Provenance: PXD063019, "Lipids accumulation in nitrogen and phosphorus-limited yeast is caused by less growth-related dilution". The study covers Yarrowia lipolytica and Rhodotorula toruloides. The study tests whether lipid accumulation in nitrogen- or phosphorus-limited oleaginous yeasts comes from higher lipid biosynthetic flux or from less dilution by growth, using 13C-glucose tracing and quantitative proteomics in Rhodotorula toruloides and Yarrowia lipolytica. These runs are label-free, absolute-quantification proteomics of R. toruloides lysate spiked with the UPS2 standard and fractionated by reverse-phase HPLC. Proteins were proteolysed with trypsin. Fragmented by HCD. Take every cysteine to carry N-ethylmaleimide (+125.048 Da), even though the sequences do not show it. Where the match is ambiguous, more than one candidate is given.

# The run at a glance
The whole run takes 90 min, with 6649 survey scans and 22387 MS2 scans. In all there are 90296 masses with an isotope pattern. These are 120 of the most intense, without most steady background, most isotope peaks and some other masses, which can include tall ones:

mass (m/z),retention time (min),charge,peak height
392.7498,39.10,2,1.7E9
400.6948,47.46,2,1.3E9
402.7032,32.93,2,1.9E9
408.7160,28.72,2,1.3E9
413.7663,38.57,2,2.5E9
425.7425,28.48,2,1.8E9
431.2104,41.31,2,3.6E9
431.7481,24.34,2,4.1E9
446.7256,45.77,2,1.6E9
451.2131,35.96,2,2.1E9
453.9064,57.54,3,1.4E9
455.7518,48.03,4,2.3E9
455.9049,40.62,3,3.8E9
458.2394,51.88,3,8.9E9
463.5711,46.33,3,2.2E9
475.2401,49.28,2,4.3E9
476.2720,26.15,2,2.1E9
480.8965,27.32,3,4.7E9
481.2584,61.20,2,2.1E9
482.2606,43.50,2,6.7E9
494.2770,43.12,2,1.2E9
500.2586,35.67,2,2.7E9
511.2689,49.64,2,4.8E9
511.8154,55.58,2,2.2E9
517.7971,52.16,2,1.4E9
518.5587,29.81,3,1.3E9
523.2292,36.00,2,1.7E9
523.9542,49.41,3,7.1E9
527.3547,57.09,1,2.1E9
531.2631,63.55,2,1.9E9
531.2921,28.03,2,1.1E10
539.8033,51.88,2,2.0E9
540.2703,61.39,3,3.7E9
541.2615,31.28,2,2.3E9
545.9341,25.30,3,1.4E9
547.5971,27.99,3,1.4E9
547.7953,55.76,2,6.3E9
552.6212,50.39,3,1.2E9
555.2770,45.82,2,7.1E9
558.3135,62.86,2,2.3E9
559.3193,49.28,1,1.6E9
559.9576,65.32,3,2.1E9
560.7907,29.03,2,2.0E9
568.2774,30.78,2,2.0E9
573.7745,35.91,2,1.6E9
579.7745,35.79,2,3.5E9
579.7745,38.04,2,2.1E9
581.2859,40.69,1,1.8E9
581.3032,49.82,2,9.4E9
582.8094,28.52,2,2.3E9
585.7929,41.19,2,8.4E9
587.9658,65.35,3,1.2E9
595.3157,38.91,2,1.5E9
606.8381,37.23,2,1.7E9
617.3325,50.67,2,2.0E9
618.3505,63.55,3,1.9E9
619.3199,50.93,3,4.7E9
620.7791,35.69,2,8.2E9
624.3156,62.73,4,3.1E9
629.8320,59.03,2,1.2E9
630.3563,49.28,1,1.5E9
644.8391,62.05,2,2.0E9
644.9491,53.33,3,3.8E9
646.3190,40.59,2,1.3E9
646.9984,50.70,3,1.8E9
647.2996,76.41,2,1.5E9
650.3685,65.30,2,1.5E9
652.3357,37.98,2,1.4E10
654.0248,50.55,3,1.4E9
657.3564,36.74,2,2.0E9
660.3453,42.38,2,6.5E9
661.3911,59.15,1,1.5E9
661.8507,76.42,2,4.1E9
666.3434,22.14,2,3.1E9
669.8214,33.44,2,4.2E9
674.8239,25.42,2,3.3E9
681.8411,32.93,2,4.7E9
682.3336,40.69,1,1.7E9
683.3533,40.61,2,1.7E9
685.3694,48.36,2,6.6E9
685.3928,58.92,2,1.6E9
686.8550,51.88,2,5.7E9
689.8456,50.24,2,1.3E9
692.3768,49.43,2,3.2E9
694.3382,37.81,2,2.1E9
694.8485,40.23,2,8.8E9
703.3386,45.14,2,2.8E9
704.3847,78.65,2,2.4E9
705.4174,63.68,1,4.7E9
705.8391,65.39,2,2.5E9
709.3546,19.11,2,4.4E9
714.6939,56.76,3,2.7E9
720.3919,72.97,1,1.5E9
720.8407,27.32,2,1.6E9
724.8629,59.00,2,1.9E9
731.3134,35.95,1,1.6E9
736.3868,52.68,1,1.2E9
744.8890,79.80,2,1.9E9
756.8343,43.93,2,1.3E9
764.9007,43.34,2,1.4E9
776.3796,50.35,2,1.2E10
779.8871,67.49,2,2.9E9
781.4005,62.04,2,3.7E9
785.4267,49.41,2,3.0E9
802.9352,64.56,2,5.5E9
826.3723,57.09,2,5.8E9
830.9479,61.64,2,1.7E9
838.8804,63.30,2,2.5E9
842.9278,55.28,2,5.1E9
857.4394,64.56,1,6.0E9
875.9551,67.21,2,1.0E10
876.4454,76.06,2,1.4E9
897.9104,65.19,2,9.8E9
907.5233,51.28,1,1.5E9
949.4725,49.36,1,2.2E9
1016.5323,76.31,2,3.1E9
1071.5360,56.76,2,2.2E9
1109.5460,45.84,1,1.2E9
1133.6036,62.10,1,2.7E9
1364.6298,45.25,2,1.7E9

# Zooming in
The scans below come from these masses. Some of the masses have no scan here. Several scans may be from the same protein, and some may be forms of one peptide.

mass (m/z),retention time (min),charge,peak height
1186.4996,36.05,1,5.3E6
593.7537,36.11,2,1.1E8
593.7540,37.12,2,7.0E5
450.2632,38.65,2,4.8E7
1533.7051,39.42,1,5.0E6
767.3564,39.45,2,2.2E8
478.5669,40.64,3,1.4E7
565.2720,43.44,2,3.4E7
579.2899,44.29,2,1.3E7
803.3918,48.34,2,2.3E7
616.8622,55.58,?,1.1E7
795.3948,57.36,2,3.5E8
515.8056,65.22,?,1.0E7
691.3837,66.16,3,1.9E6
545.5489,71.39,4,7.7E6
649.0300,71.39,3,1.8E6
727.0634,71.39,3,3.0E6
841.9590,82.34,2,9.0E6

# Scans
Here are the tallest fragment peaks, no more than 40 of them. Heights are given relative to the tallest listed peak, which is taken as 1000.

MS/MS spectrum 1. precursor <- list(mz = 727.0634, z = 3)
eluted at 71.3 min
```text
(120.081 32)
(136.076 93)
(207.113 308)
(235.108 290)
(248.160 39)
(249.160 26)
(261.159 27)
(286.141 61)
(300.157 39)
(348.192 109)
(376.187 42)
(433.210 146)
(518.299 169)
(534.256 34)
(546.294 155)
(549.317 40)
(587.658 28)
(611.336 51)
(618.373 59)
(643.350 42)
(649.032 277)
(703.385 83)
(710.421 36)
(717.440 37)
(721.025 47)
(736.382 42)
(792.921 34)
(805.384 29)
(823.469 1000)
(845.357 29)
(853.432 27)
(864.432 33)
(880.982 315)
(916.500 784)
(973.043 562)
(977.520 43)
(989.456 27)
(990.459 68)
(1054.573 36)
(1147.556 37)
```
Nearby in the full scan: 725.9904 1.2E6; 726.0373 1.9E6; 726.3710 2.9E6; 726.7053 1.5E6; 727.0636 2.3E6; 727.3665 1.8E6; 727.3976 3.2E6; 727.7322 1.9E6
Candidate: AYIADPEHVRVPVEELLTK, 90%
Source protein: Lincomycin-condensing protein lmbA (FGENESH: predicted gene_12.279, A0A0K3CMQ4)
Annotated peaks: immonium Y = 136.076 | a2+ = 207.113 | b2+ = 235.108 | y2+ = 248.160 | int(IAD) = 300.157 | b3+ = 348.192 | b5+ = 534.256 | y16+++ = 611.336 | y17+++ = 649.032 | y18+++ = 703.385 | y12++ = 710.421 | y14++ = 823.469 | b15++ = 853.432 | y15++ = 880.982 | y16++ = 916.500 | y17++ = 973.043 | y18++ = 1054.573

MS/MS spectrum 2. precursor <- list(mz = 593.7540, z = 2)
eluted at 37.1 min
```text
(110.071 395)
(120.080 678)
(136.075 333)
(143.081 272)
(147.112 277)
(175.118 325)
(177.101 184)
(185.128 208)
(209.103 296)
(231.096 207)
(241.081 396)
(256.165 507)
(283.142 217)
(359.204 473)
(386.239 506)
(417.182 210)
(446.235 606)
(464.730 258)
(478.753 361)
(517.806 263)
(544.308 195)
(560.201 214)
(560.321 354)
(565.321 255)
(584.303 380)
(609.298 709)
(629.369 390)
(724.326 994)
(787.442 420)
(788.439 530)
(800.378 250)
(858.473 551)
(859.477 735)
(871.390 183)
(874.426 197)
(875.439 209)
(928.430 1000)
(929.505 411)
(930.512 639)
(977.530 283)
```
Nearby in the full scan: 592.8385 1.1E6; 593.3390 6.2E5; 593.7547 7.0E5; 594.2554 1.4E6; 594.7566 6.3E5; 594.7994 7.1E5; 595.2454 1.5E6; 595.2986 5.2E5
Candidate: EEGFDYSPSR, 99%
Source protein: Aldo/keto reductase family-domain containing protein (FGENESH: predicted gene_9.390, A0A0K3CJT2)
Annotated peaks: immonium F = 120.080 | immonium Y = 136.075 | y1+ = 175.118 | a2+ = 231.096 | b2-H2O+ = 241.081 | y3+ = 359.204 | y4+ = 446.235 | b5-H2O+ = 560.201 | y5+ = 609.298 | y6+ = 724.326 | y7+ = 871.390

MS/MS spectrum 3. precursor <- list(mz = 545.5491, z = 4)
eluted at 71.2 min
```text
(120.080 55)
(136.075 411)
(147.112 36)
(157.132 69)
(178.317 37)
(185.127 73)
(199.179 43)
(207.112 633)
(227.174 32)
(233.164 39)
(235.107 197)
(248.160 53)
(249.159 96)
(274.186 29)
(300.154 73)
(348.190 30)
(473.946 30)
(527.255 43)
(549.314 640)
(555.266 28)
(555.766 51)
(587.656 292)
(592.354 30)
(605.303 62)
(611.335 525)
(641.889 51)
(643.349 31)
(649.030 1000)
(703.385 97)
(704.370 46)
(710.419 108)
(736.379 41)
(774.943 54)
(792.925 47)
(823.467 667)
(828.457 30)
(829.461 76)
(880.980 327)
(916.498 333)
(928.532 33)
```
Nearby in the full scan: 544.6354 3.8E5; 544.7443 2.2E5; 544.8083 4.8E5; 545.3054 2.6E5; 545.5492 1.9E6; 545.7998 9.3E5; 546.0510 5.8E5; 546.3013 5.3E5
The same neutral mass as scan 1, at another charge and at about the same time. Recurring here: that scan's y2+, y12++, y14++, y15++, y16++, y16+++, y17+++ and y18+++.
Candidate: AYIADPEHVRVPVEELLTK, 99%
Source protein: Lincomycin-condensing protein lmbA (FGENESH: predicted gene_12.279, A0A0K3CMQ4)
Annotated peaks: immonium Y = 136.075 | y1+ = 147.112 | int(IA-CO) = 157.132 | int(IA) = 185.127 | int(LL-CO) = 199.179 | a2+ = 207.112 | int(LL) = 227.174 | b2+ = 235.107 | y2+ = 248.160 | int(IAD) = 300.154 | b3+ = 348.190 | y12+++ = 473.946 | y14+++ = 549.314 | y15+++ = 587.656 | y10++ = 592.354 | y16+++ = 611.335 | y11++ = 641.889 | y17+++ = 649.030 | y18+++ = 703.385 | y12++ = 710.419 | y13++ = 774.943 | y14++ = 823.467 | y15++ = 880.980 | y16++ = 916.498 | y8+ = 928.532

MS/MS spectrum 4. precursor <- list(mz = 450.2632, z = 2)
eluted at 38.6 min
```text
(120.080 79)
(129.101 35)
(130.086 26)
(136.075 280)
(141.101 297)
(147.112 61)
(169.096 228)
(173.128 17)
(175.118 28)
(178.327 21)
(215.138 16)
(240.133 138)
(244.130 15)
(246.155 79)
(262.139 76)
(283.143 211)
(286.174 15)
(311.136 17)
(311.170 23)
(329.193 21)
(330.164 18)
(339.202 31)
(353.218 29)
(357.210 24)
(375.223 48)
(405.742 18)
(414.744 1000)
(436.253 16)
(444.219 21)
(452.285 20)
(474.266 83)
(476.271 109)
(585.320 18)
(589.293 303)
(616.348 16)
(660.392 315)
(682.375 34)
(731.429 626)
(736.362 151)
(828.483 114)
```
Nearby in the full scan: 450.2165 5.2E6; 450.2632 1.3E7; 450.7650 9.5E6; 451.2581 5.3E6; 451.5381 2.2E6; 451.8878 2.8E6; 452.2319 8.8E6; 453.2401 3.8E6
Candidate: APAALTLDK, 99%
Source protein: Lincomycin-condensing protein lmbA (FGENESH: predicted gene_12.279, A0A0K3CMQ4)
Annotated peaks: y1-H2O+ = 129.101 | y1-NH3+ = 130.086 | a2+ = 141.101 | y1+ = 147.112 | b2+ = 169.096 | int(LT) = 215.138 | b3+ = 240.133 | y2-H2O+ = 244.130 | y2+ = 262.139 | y5-H2O++ = 286.174 | b4+ = 311.170 | int(TLD) = 330.164 | int(PAAL) = 353.218 | y3-H2O+ = 357.210 | y3+ = 375.223 | y8-H2O++ = 405.742 | y8++ = 414.744 | y4+ = 476.271 | y6+ = 660.392 | y7+ = 731.429 | y8+ = 828.483

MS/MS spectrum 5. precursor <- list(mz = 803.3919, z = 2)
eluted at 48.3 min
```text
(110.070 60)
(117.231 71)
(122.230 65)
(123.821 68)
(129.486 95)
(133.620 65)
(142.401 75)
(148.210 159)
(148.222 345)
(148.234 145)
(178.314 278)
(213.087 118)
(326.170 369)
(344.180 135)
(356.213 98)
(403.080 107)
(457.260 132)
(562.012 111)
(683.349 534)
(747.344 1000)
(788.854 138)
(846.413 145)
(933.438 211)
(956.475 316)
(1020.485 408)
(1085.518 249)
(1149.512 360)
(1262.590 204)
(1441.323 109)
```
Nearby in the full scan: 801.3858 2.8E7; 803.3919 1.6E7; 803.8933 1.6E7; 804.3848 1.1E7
Candidate: ETLLESSVPEQAM(+15.99)R, 99%
Source protein: Aldo/keto reductase family-domain containing protein (FGENESH: predicted gene_9.390, A0A0K3CJT2)
Annotated peaks: b2-H2O+ = 213.087 | b3-H2O+ = 326.170 | b3+ = 344.180 | int(LLE) = 356.213 | b4+ = 457.260 | y6+ = 747.344 | y7+ = 846.413 | y8+ = 933.438 | b9+ = 956.475 | y9+ = 1020.485 | b10+ = 1085.518 | y10+ = 1149.512 | y11+ = 1262.590

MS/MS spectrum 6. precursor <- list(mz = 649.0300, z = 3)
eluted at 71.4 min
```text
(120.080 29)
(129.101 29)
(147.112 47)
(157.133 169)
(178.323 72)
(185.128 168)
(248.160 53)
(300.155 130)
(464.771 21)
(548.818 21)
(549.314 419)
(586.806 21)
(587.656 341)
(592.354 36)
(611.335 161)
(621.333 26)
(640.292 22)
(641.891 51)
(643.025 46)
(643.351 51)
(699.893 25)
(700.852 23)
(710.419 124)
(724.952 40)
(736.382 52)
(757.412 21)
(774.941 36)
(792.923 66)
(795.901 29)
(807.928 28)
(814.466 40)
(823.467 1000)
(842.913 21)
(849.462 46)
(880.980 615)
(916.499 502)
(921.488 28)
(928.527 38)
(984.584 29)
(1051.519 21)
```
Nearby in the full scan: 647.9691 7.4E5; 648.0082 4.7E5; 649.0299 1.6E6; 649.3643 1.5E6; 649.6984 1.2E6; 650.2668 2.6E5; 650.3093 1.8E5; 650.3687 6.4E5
Against scan 3, the neutral mass is about 234.10 Da lighter. The two peak together, so the shorter may have broken off the longer in the ion source. The peaks in common include that scan's y12++, y13++, y14++, y14+++, y15++, y15+++, y16++ and y16+++.
Candidate: IADPEHVRVPVEELLTK, 99%
Source protein: Lincomycin-condensing protein lmbA (FGENESH: predicted gene_12.279, A0A0K3CMQ4)
Annotated peaks: y1-H2O+ = 129.101 | y1+ = 147.112 | a2+ = 157.133 | b2+ = 185.128 | y2+ = 248.160 | b3+ = 300.155 | y8++ = 464.771 | y14+++ = 549.314 | y15+++ = 587.656 | y10++ = 592.354 | y16+++ = 611.335 | y11++ = 641.891 | prec-H2O+++ = 643.025 | prec-NH3+++ = 643.351 | y12++ = 710.419 | b13++ = 736.382 | y13++ = 774.941 | b14++ = 792.923 | y14++ = 823.467 | b15++ = 849.462 | y15++ = 880.980 | y16++ = 916.499 | y8+ = 928.527

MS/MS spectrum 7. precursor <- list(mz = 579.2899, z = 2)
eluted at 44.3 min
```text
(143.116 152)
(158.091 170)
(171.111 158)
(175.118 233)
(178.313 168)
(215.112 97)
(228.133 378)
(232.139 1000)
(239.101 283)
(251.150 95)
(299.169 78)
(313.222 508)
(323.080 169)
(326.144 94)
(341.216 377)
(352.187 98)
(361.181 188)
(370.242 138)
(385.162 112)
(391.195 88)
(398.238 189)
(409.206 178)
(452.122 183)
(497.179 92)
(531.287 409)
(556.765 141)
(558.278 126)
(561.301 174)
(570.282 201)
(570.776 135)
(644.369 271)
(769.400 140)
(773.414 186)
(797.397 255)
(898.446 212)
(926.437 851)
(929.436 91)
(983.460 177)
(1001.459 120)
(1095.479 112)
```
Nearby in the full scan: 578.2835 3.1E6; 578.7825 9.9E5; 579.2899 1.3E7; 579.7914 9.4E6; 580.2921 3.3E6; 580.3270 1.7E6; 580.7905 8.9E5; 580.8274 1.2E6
Candidate: CRELGIEGR, 99%
Source protein: Lincomycin-condensing protein lmbA (FGENESH: predicted gene_12.279, A0A0K3CMQ4)
Annotated peaks: int(LG-CO) = 143.116 | y1-NH3+ = 158.091 | int(LG) = 171.111 | y1+ = 175.118 | y2-NH3+ = 215.112 | y2+ = 232.139 | y3+ = 361.181 | b2+ = 385.162 | b3-NH3+ = 497.179 | y5+ = 531.287 | prec-H2O++ = 570.282 | prec-NH3++ = 570.776 | y6+ = 644.369 | a6+ = 769.400 | y7+ = 773.414 | b6+ = 797.397 | a7+ = 898.446 | b7+ = 926.437 | b8+ = 983.460

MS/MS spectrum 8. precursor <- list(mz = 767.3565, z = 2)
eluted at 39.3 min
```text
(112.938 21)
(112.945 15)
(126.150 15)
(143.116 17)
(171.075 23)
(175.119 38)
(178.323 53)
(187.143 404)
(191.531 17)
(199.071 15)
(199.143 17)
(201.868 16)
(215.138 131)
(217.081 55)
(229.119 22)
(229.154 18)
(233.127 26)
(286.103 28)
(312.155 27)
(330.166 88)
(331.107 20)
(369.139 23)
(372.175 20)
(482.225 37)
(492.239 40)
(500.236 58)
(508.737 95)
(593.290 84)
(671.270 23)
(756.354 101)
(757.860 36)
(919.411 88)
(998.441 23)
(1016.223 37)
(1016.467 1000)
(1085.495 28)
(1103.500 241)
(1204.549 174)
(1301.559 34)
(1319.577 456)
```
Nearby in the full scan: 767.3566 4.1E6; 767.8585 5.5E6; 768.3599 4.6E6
Candidate: TLDTSPYYTTSER, 99%
Source protein: Aldo/keto reductase family-domain containing protein (FGENESH: predicted gene_9.390, A0A0K3CJT2)
Annotated peaks: y1+ = 175.119 | a2+ = 187.143 | int(DT-H2O) = 199.071 | b2+ = 215.138 | int(DT) = 217.081 | int(LD) = 229.119 | b3-H2O+ = 312.155 | b3+ = 330.166 | y4+ = 492.239 | b5-H2O+ = 500.236 | y8++ = 508.737 | y5+ = 593.290 | y6+ = 756.354 | y7+ = 919.411 | y8-H2O+ = 998.441 | y8+ = 1016.467 | y9-H2O+ = 1085.495 | y9+ = 1103.500 | y10+ = 1204.549 | y11-H2O+ = 1301.559 | y11+ = 1319.577

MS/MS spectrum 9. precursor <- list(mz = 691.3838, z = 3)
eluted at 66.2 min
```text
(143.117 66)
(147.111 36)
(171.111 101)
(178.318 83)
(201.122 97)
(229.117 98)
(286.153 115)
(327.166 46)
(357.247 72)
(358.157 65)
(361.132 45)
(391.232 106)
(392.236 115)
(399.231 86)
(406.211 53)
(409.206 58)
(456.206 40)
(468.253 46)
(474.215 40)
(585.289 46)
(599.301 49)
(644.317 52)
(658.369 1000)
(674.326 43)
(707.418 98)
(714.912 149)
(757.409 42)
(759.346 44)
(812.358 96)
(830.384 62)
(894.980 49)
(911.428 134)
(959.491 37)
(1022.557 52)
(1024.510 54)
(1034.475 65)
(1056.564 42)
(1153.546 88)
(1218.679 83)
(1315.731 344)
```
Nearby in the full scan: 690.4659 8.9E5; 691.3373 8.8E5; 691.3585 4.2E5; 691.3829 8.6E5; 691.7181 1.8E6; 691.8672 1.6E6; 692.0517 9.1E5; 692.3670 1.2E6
Candidate: unidentified

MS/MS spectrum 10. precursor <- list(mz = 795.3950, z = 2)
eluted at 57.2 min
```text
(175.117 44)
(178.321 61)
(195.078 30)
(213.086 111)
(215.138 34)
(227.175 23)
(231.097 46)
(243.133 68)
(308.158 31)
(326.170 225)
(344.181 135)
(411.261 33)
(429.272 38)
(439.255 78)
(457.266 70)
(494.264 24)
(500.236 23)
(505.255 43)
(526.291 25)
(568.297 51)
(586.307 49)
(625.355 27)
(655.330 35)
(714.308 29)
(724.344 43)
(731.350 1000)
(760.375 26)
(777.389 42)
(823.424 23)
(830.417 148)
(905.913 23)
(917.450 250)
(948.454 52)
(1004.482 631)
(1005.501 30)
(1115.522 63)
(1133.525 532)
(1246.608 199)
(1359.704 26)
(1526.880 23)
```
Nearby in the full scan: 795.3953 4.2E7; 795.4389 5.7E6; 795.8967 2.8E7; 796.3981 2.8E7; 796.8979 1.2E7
Relative to scan 5, the neutral mass is about 15.99 Da lighter. Recurring here: scan 5's b3+ and b4+. Moved by the same mass: scan 5's y6+ to 731.350, y7+ to 830.417, y8+ to 917.450, y9+ to 1004.482, y10+ to 1133.525.
Candidate: ETLLESSVPEQAMR, 99%
Source protein: Aldo/keto reductase family-domain containing protein (FGENESH: predicted gene_9.390, A0A0K3CJT2)
Annotated peaks: y1+ = 175.117 | b2-H2O+ = 213.086 | int(TL) = 215.138 | int(LL) = 227.175 | b2+ = 231.097 | int(LE) = 243.133 | b3-H2O+ = 326.170 | b3+ = 344.181 | a4+ = 429.272 | b4-H2O+ = 439.255 | b4+ = 457.266 | y4+ = 505.255 | b5-H2O+ = 568.297 | b5+ = 586.307 | b6-H2O+ = 655.330 | y6+ = 731.350 | b7+ = 760.375 | y7+ = 830.417 | y8+ = 917.450 | y9+ = 1004.482 | y10-H2O+ = 1115.522 | y10+ = 1133.525 | y11+ = 1246.608 | y12+ = 1359.704

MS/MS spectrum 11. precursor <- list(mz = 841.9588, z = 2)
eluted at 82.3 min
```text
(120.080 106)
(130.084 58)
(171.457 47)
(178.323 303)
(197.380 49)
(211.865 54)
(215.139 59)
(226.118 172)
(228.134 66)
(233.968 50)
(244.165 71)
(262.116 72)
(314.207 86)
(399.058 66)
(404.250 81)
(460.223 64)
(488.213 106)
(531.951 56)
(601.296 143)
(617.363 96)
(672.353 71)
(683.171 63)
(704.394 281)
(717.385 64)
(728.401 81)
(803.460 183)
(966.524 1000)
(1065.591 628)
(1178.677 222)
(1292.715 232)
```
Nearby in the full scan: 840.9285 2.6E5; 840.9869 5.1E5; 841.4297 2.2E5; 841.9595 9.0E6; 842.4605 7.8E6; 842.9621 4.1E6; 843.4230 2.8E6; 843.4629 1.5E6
Candidate: GSVFNLVYVSNVASVK, 99%
Source protein: FGENESH: predicted gene_9.358 protein (FGENESH: predicted gene_9.358, A0A0K3CPN4)
Annotated peaks: immonium F = 120.080 | y1-NH3+ = 130.084 | b3-H2O+ = 226.118 | int(NL) = 228.134 | int(FN) = 262.116 | y4+ = 404.250 | b5-NH3+ = 488.213 | b6-NH3+ = 601.296 | y6+ = 617.363 | y7+ = 704.394 | b7+ = 717.385 | y8+ = 803.460 | y9+ = 966.524 | y10+ = 1065.591 | y11+ = 1178.677 | y12+ = 1292.715

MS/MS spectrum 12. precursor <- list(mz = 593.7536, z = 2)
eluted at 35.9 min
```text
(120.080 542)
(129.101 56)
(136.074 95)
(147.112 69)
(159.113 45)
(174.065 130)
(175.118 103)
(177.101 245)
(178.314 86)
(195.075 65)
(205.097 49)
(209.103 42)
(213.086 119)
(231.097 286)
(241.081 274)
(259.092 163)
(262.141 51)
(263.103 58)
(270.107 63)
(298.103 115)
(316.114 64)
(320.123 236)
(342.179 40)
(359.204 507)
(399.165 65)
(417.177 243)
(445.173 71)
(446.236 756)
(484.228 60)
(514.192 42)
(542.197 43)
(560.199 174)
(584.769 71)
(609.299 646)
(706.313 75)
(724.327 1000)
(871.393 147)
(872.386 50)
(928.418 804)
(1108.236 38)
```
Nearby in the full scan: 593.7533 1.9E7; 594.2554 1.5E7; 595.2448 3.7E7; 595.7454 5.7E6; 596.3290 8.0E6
Same precursor as scan 2. Shared peaks include scan 2's y1+, y3+, y4+, y5+, y6+ and y7+.
Candidate: EEGFDYSPSR, 99%
Source protein: Aldo/keto reductase family-domain containing protein (FGENESH: predicted gene_9.390, A0A0K3CJT2)
Annotated peaks: immonium F = 120.080 | immonium Y = 136.074 | y1+ = 175.118 | int(GF-CO) = 177.101 | int(GF) = 205.097 | a2+ = 231.097 | b2-H2O+ = 241.081 | b2+ = 259.092 | int(FD) = 263.103 | b3-H2O+ = 298.103 | b3+ = 316.114 | int(GFD) = 320.123 | y3-NH3+ = 342.179 | y3+ = 359.204 | b4-H2O+ = 445.173 | y4+ = 446.236 | b5-H2O+ = 560.199 | y5+ = 609.299 | y6-H2O+ = 706.313 | y6+ = 724.327 | y7+ = 871.393 | y8+ = 928.418

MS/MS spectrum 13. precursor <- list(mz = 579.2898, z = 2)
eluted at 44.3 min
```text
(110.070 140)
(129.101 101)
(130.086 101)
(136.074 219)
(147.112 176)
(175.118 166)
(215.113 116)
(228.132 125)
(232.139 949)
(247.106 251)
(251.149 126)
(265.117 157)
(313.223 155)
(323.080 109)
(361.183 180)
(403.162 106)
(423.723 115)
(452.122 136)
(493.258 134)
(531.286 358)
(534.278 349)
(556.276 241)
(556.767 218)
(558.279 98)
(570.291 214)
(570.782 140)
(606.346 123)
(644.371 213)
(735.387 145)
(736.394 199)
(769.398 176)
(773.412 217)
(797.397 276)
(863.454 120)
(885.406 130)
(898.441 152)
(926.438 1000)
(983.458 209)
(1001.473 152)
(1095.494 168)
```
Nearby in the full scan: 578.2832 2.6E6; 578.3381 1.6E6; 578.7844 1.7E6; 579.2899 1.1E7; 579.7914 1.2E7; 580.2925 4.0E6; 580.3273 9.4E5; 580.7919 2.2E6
The same precursor as scan 7 and at about the same time. The peaks in common include scan 7's b7+, b8+, y1+, y2+, y3+, y5+, y6+ and y7+.
Candidate: CRELGIEGR, 99%
Source protein: Lincomycin-condensing protein lmbA (FGENESH: predicted gene_12.279, A0A0K3CMQ4)
Annotated peaks: y1+ = 175.118 | y2-NH3+ = 215.113 | y2+ = 232.139 | y3+ = 361.183 | y5+ = 531.286 | y6+ = 644.371 | a6+ = 769.398 | y7+ = 773.412 | b6+ = 797.397 | a7+ = 898.441 | b7+ = 926.438 | b8+ = 983.458

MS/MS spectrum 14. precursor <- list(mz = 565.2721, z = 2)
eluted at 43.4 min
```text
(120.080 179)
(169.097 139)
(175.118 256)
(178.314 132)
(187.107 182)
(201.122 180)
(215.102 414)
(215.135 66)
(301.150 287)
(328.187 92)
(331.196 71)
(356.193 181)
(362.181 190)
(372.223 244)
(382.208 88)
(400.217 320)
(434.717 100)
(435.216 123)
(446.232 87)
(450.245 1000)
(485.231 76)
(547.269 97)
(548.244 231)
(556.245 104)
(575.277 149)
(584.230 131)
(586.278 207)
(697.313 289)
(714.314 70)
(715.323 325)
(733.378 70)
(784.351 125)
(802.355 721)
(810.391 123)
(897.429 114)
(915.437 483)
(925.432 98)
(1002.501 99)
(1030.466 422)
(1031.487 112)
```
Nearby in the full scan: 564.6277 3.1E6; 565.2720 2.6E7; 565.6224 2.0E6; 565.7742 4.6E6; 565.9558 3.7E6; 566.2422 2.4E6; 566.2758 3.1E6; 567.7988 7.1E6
Candidate: VDLSETEHLS, 99%
Source protein: Lincomycin-condensing protein lmbA (FGENESH: predicted gene_12.279, A0A0K3CMQ4)
Annotated peaks: a2+ = 187.107 | y2-H2O+ = 201.122 | b2+ = 215.102 | b3+ = 328.187 | y3+ = 356.193 | y4+ = 485.231 | y5+ = 586.278 | y6-H2O+ = 697.313 | y6+ = 715.323 | y7-H2O+ = 784.351 | y7+ = 802.355 | y8-H2O+ = 897.429 | y8+ = 915.437 | y9+ = 1030.466

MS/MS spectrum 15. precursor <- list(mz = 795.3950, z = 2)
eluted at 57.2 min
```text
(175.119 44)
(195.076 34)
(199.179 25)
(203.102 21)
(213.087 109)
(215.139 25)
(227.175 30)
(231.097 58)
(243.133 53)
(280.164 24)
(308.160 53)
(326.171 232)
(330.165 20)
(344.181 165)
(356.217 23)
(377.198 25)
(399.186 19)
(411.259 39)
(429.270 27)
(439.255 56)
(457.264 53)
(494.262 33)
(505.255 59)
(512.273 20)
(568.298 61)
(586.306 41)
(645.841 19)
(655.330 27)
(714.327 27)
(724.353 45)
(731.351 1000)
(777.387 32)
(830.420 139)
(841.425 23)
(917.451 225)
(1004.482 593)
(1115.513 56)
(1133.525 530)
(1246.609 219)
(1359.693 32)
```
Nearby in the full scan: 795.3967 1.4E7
Same precursor as scan 10 and at about the same time. Recurring here: that scan's y4+, y6+, y7+, y8+, y9+, y10+, y11+ and y12+.
Candidate: ETLLESSVPEQAMR, 99%
Source protein: Aldo/keto reductase family-domain containing protein (FGENESH: predicted gene_9.390, A0A0K3CJT2)
Annotated peaks: y1+ = 175.119 | int(LL-CO) = 199.179 | a2+ = 203.102 | b2-H2O+ = 213.087 | int(TL) = 215.139 | int(LL) = 227.175 | b2+ = 231.097 | int(LE) = 243.133 | b3-H2O+ = 326.171 | int(LES) = 330.165 | b3+ = 344.181 | int(LLE) = 356.217 | y3+ = 377.198 | a4+ = 429.270 | b4-H2O+ = 439.255 | b4+ = 457.264 | y4+ = 505.255 | b5-H2O+ = 568.298 | b5+ = 586.306 | b6-H2O+ = 655.330 | y6-NH3+ = 714.327 | y6+ = 731.351 | y7+ = 830.420 | b8-H2O+ = 841.425 | y8+ = 917.451 | y9+ = 1004.482 | y10-H2O+ = 1115.513 | y10+ = 1133.525 | y11+ = 1246.609 | y12+ = 1359.693

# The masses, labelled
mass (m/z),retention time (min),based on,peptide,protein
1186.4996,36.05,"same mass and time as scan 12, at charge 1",EEGFDYSPSR,Aldo/keto reductase family-domain containing protein (A0A0K3CJT2)
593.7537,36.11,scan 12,EEGFDYSPSR,Aldo/keto reductase family-domain containing protein (A0A0K3CJT2)
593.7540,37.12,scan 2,EEGFDYSPSR,Aldo/keto reductase family-domain containing protein (A0A0K3CJT2)
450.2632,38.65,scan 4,APAALTLDK,Lincomycin-condensing protein lmbA (A0A0K3CMQ4)
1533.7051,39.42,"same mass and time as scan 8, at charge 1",TLDTSPYYTTSER,Aldo/keto reductase family-domain containing protein (A0A0K3CJT2)
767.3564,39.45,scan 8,TLDTSPYYTTSER,Aldo/keto reductase family-domain containing protein (A0A0K3CJT2)
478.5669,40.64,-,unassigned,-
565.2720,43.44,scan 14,VDLSETEHLS,Lincomycin-condensing protein lmbA (A0A0K3CMQ4)
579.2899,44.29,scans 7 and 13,CRELGIEGR,Lincomycin-condensing protein lmbA (A0A0K3CMQ4)
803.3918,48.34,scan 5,ETLLESSVPEQAM(+15.99)R,Aldo/keto reductase family-domain containing protein (A0A0K3CJT2)
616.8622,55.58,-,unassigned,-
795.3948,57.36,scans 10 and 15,ETLLESSVPEQAMR,Aldo/keto reductase family-domain containing protein (A0A0K3CJT2)
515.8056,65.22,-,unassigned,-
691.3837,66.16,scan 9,unassigned,-
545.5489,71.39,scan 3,AYIADPEHVRVPVEELLTK,Lincomycin-condensing protein lmbA (A0A0K3CMQ4)
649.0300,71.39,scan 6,IADPEHVRVPVEELLTK,Lincomycin-condensing protein lmbA (A0A0K3CMQ4)
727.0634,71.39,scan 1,AYIADPEHVRVPVEELLTK,Lincomycin-condensing protein lmbA (A0A0K3CMQ4)
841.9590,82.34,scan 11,GSVFNLVYVSNVASVK,FGENESH: predicted gene_9.358 protein (A0A0K3CPN4)

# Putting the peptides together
- Scans 1, 3, 4, 6, 7, 13 and 14: 5 peptides of Lincomycin-condensing protein lmbA (FGENESH: predicted gene_12.279, A0A0K3CMQ4). These scans cover residues 104-121, 311-320 and 340-358 of its 587 residues.
- Scans 2, 5, 8, 10, 12 and 15: 3 peptides of Aldo/keto reductase family-domain containing protein (FGENESH: predicted gene_9.390, A0A0K3CJT2). These scans cover residues 46-59, 68-80 and 112-121 of its 411 residues.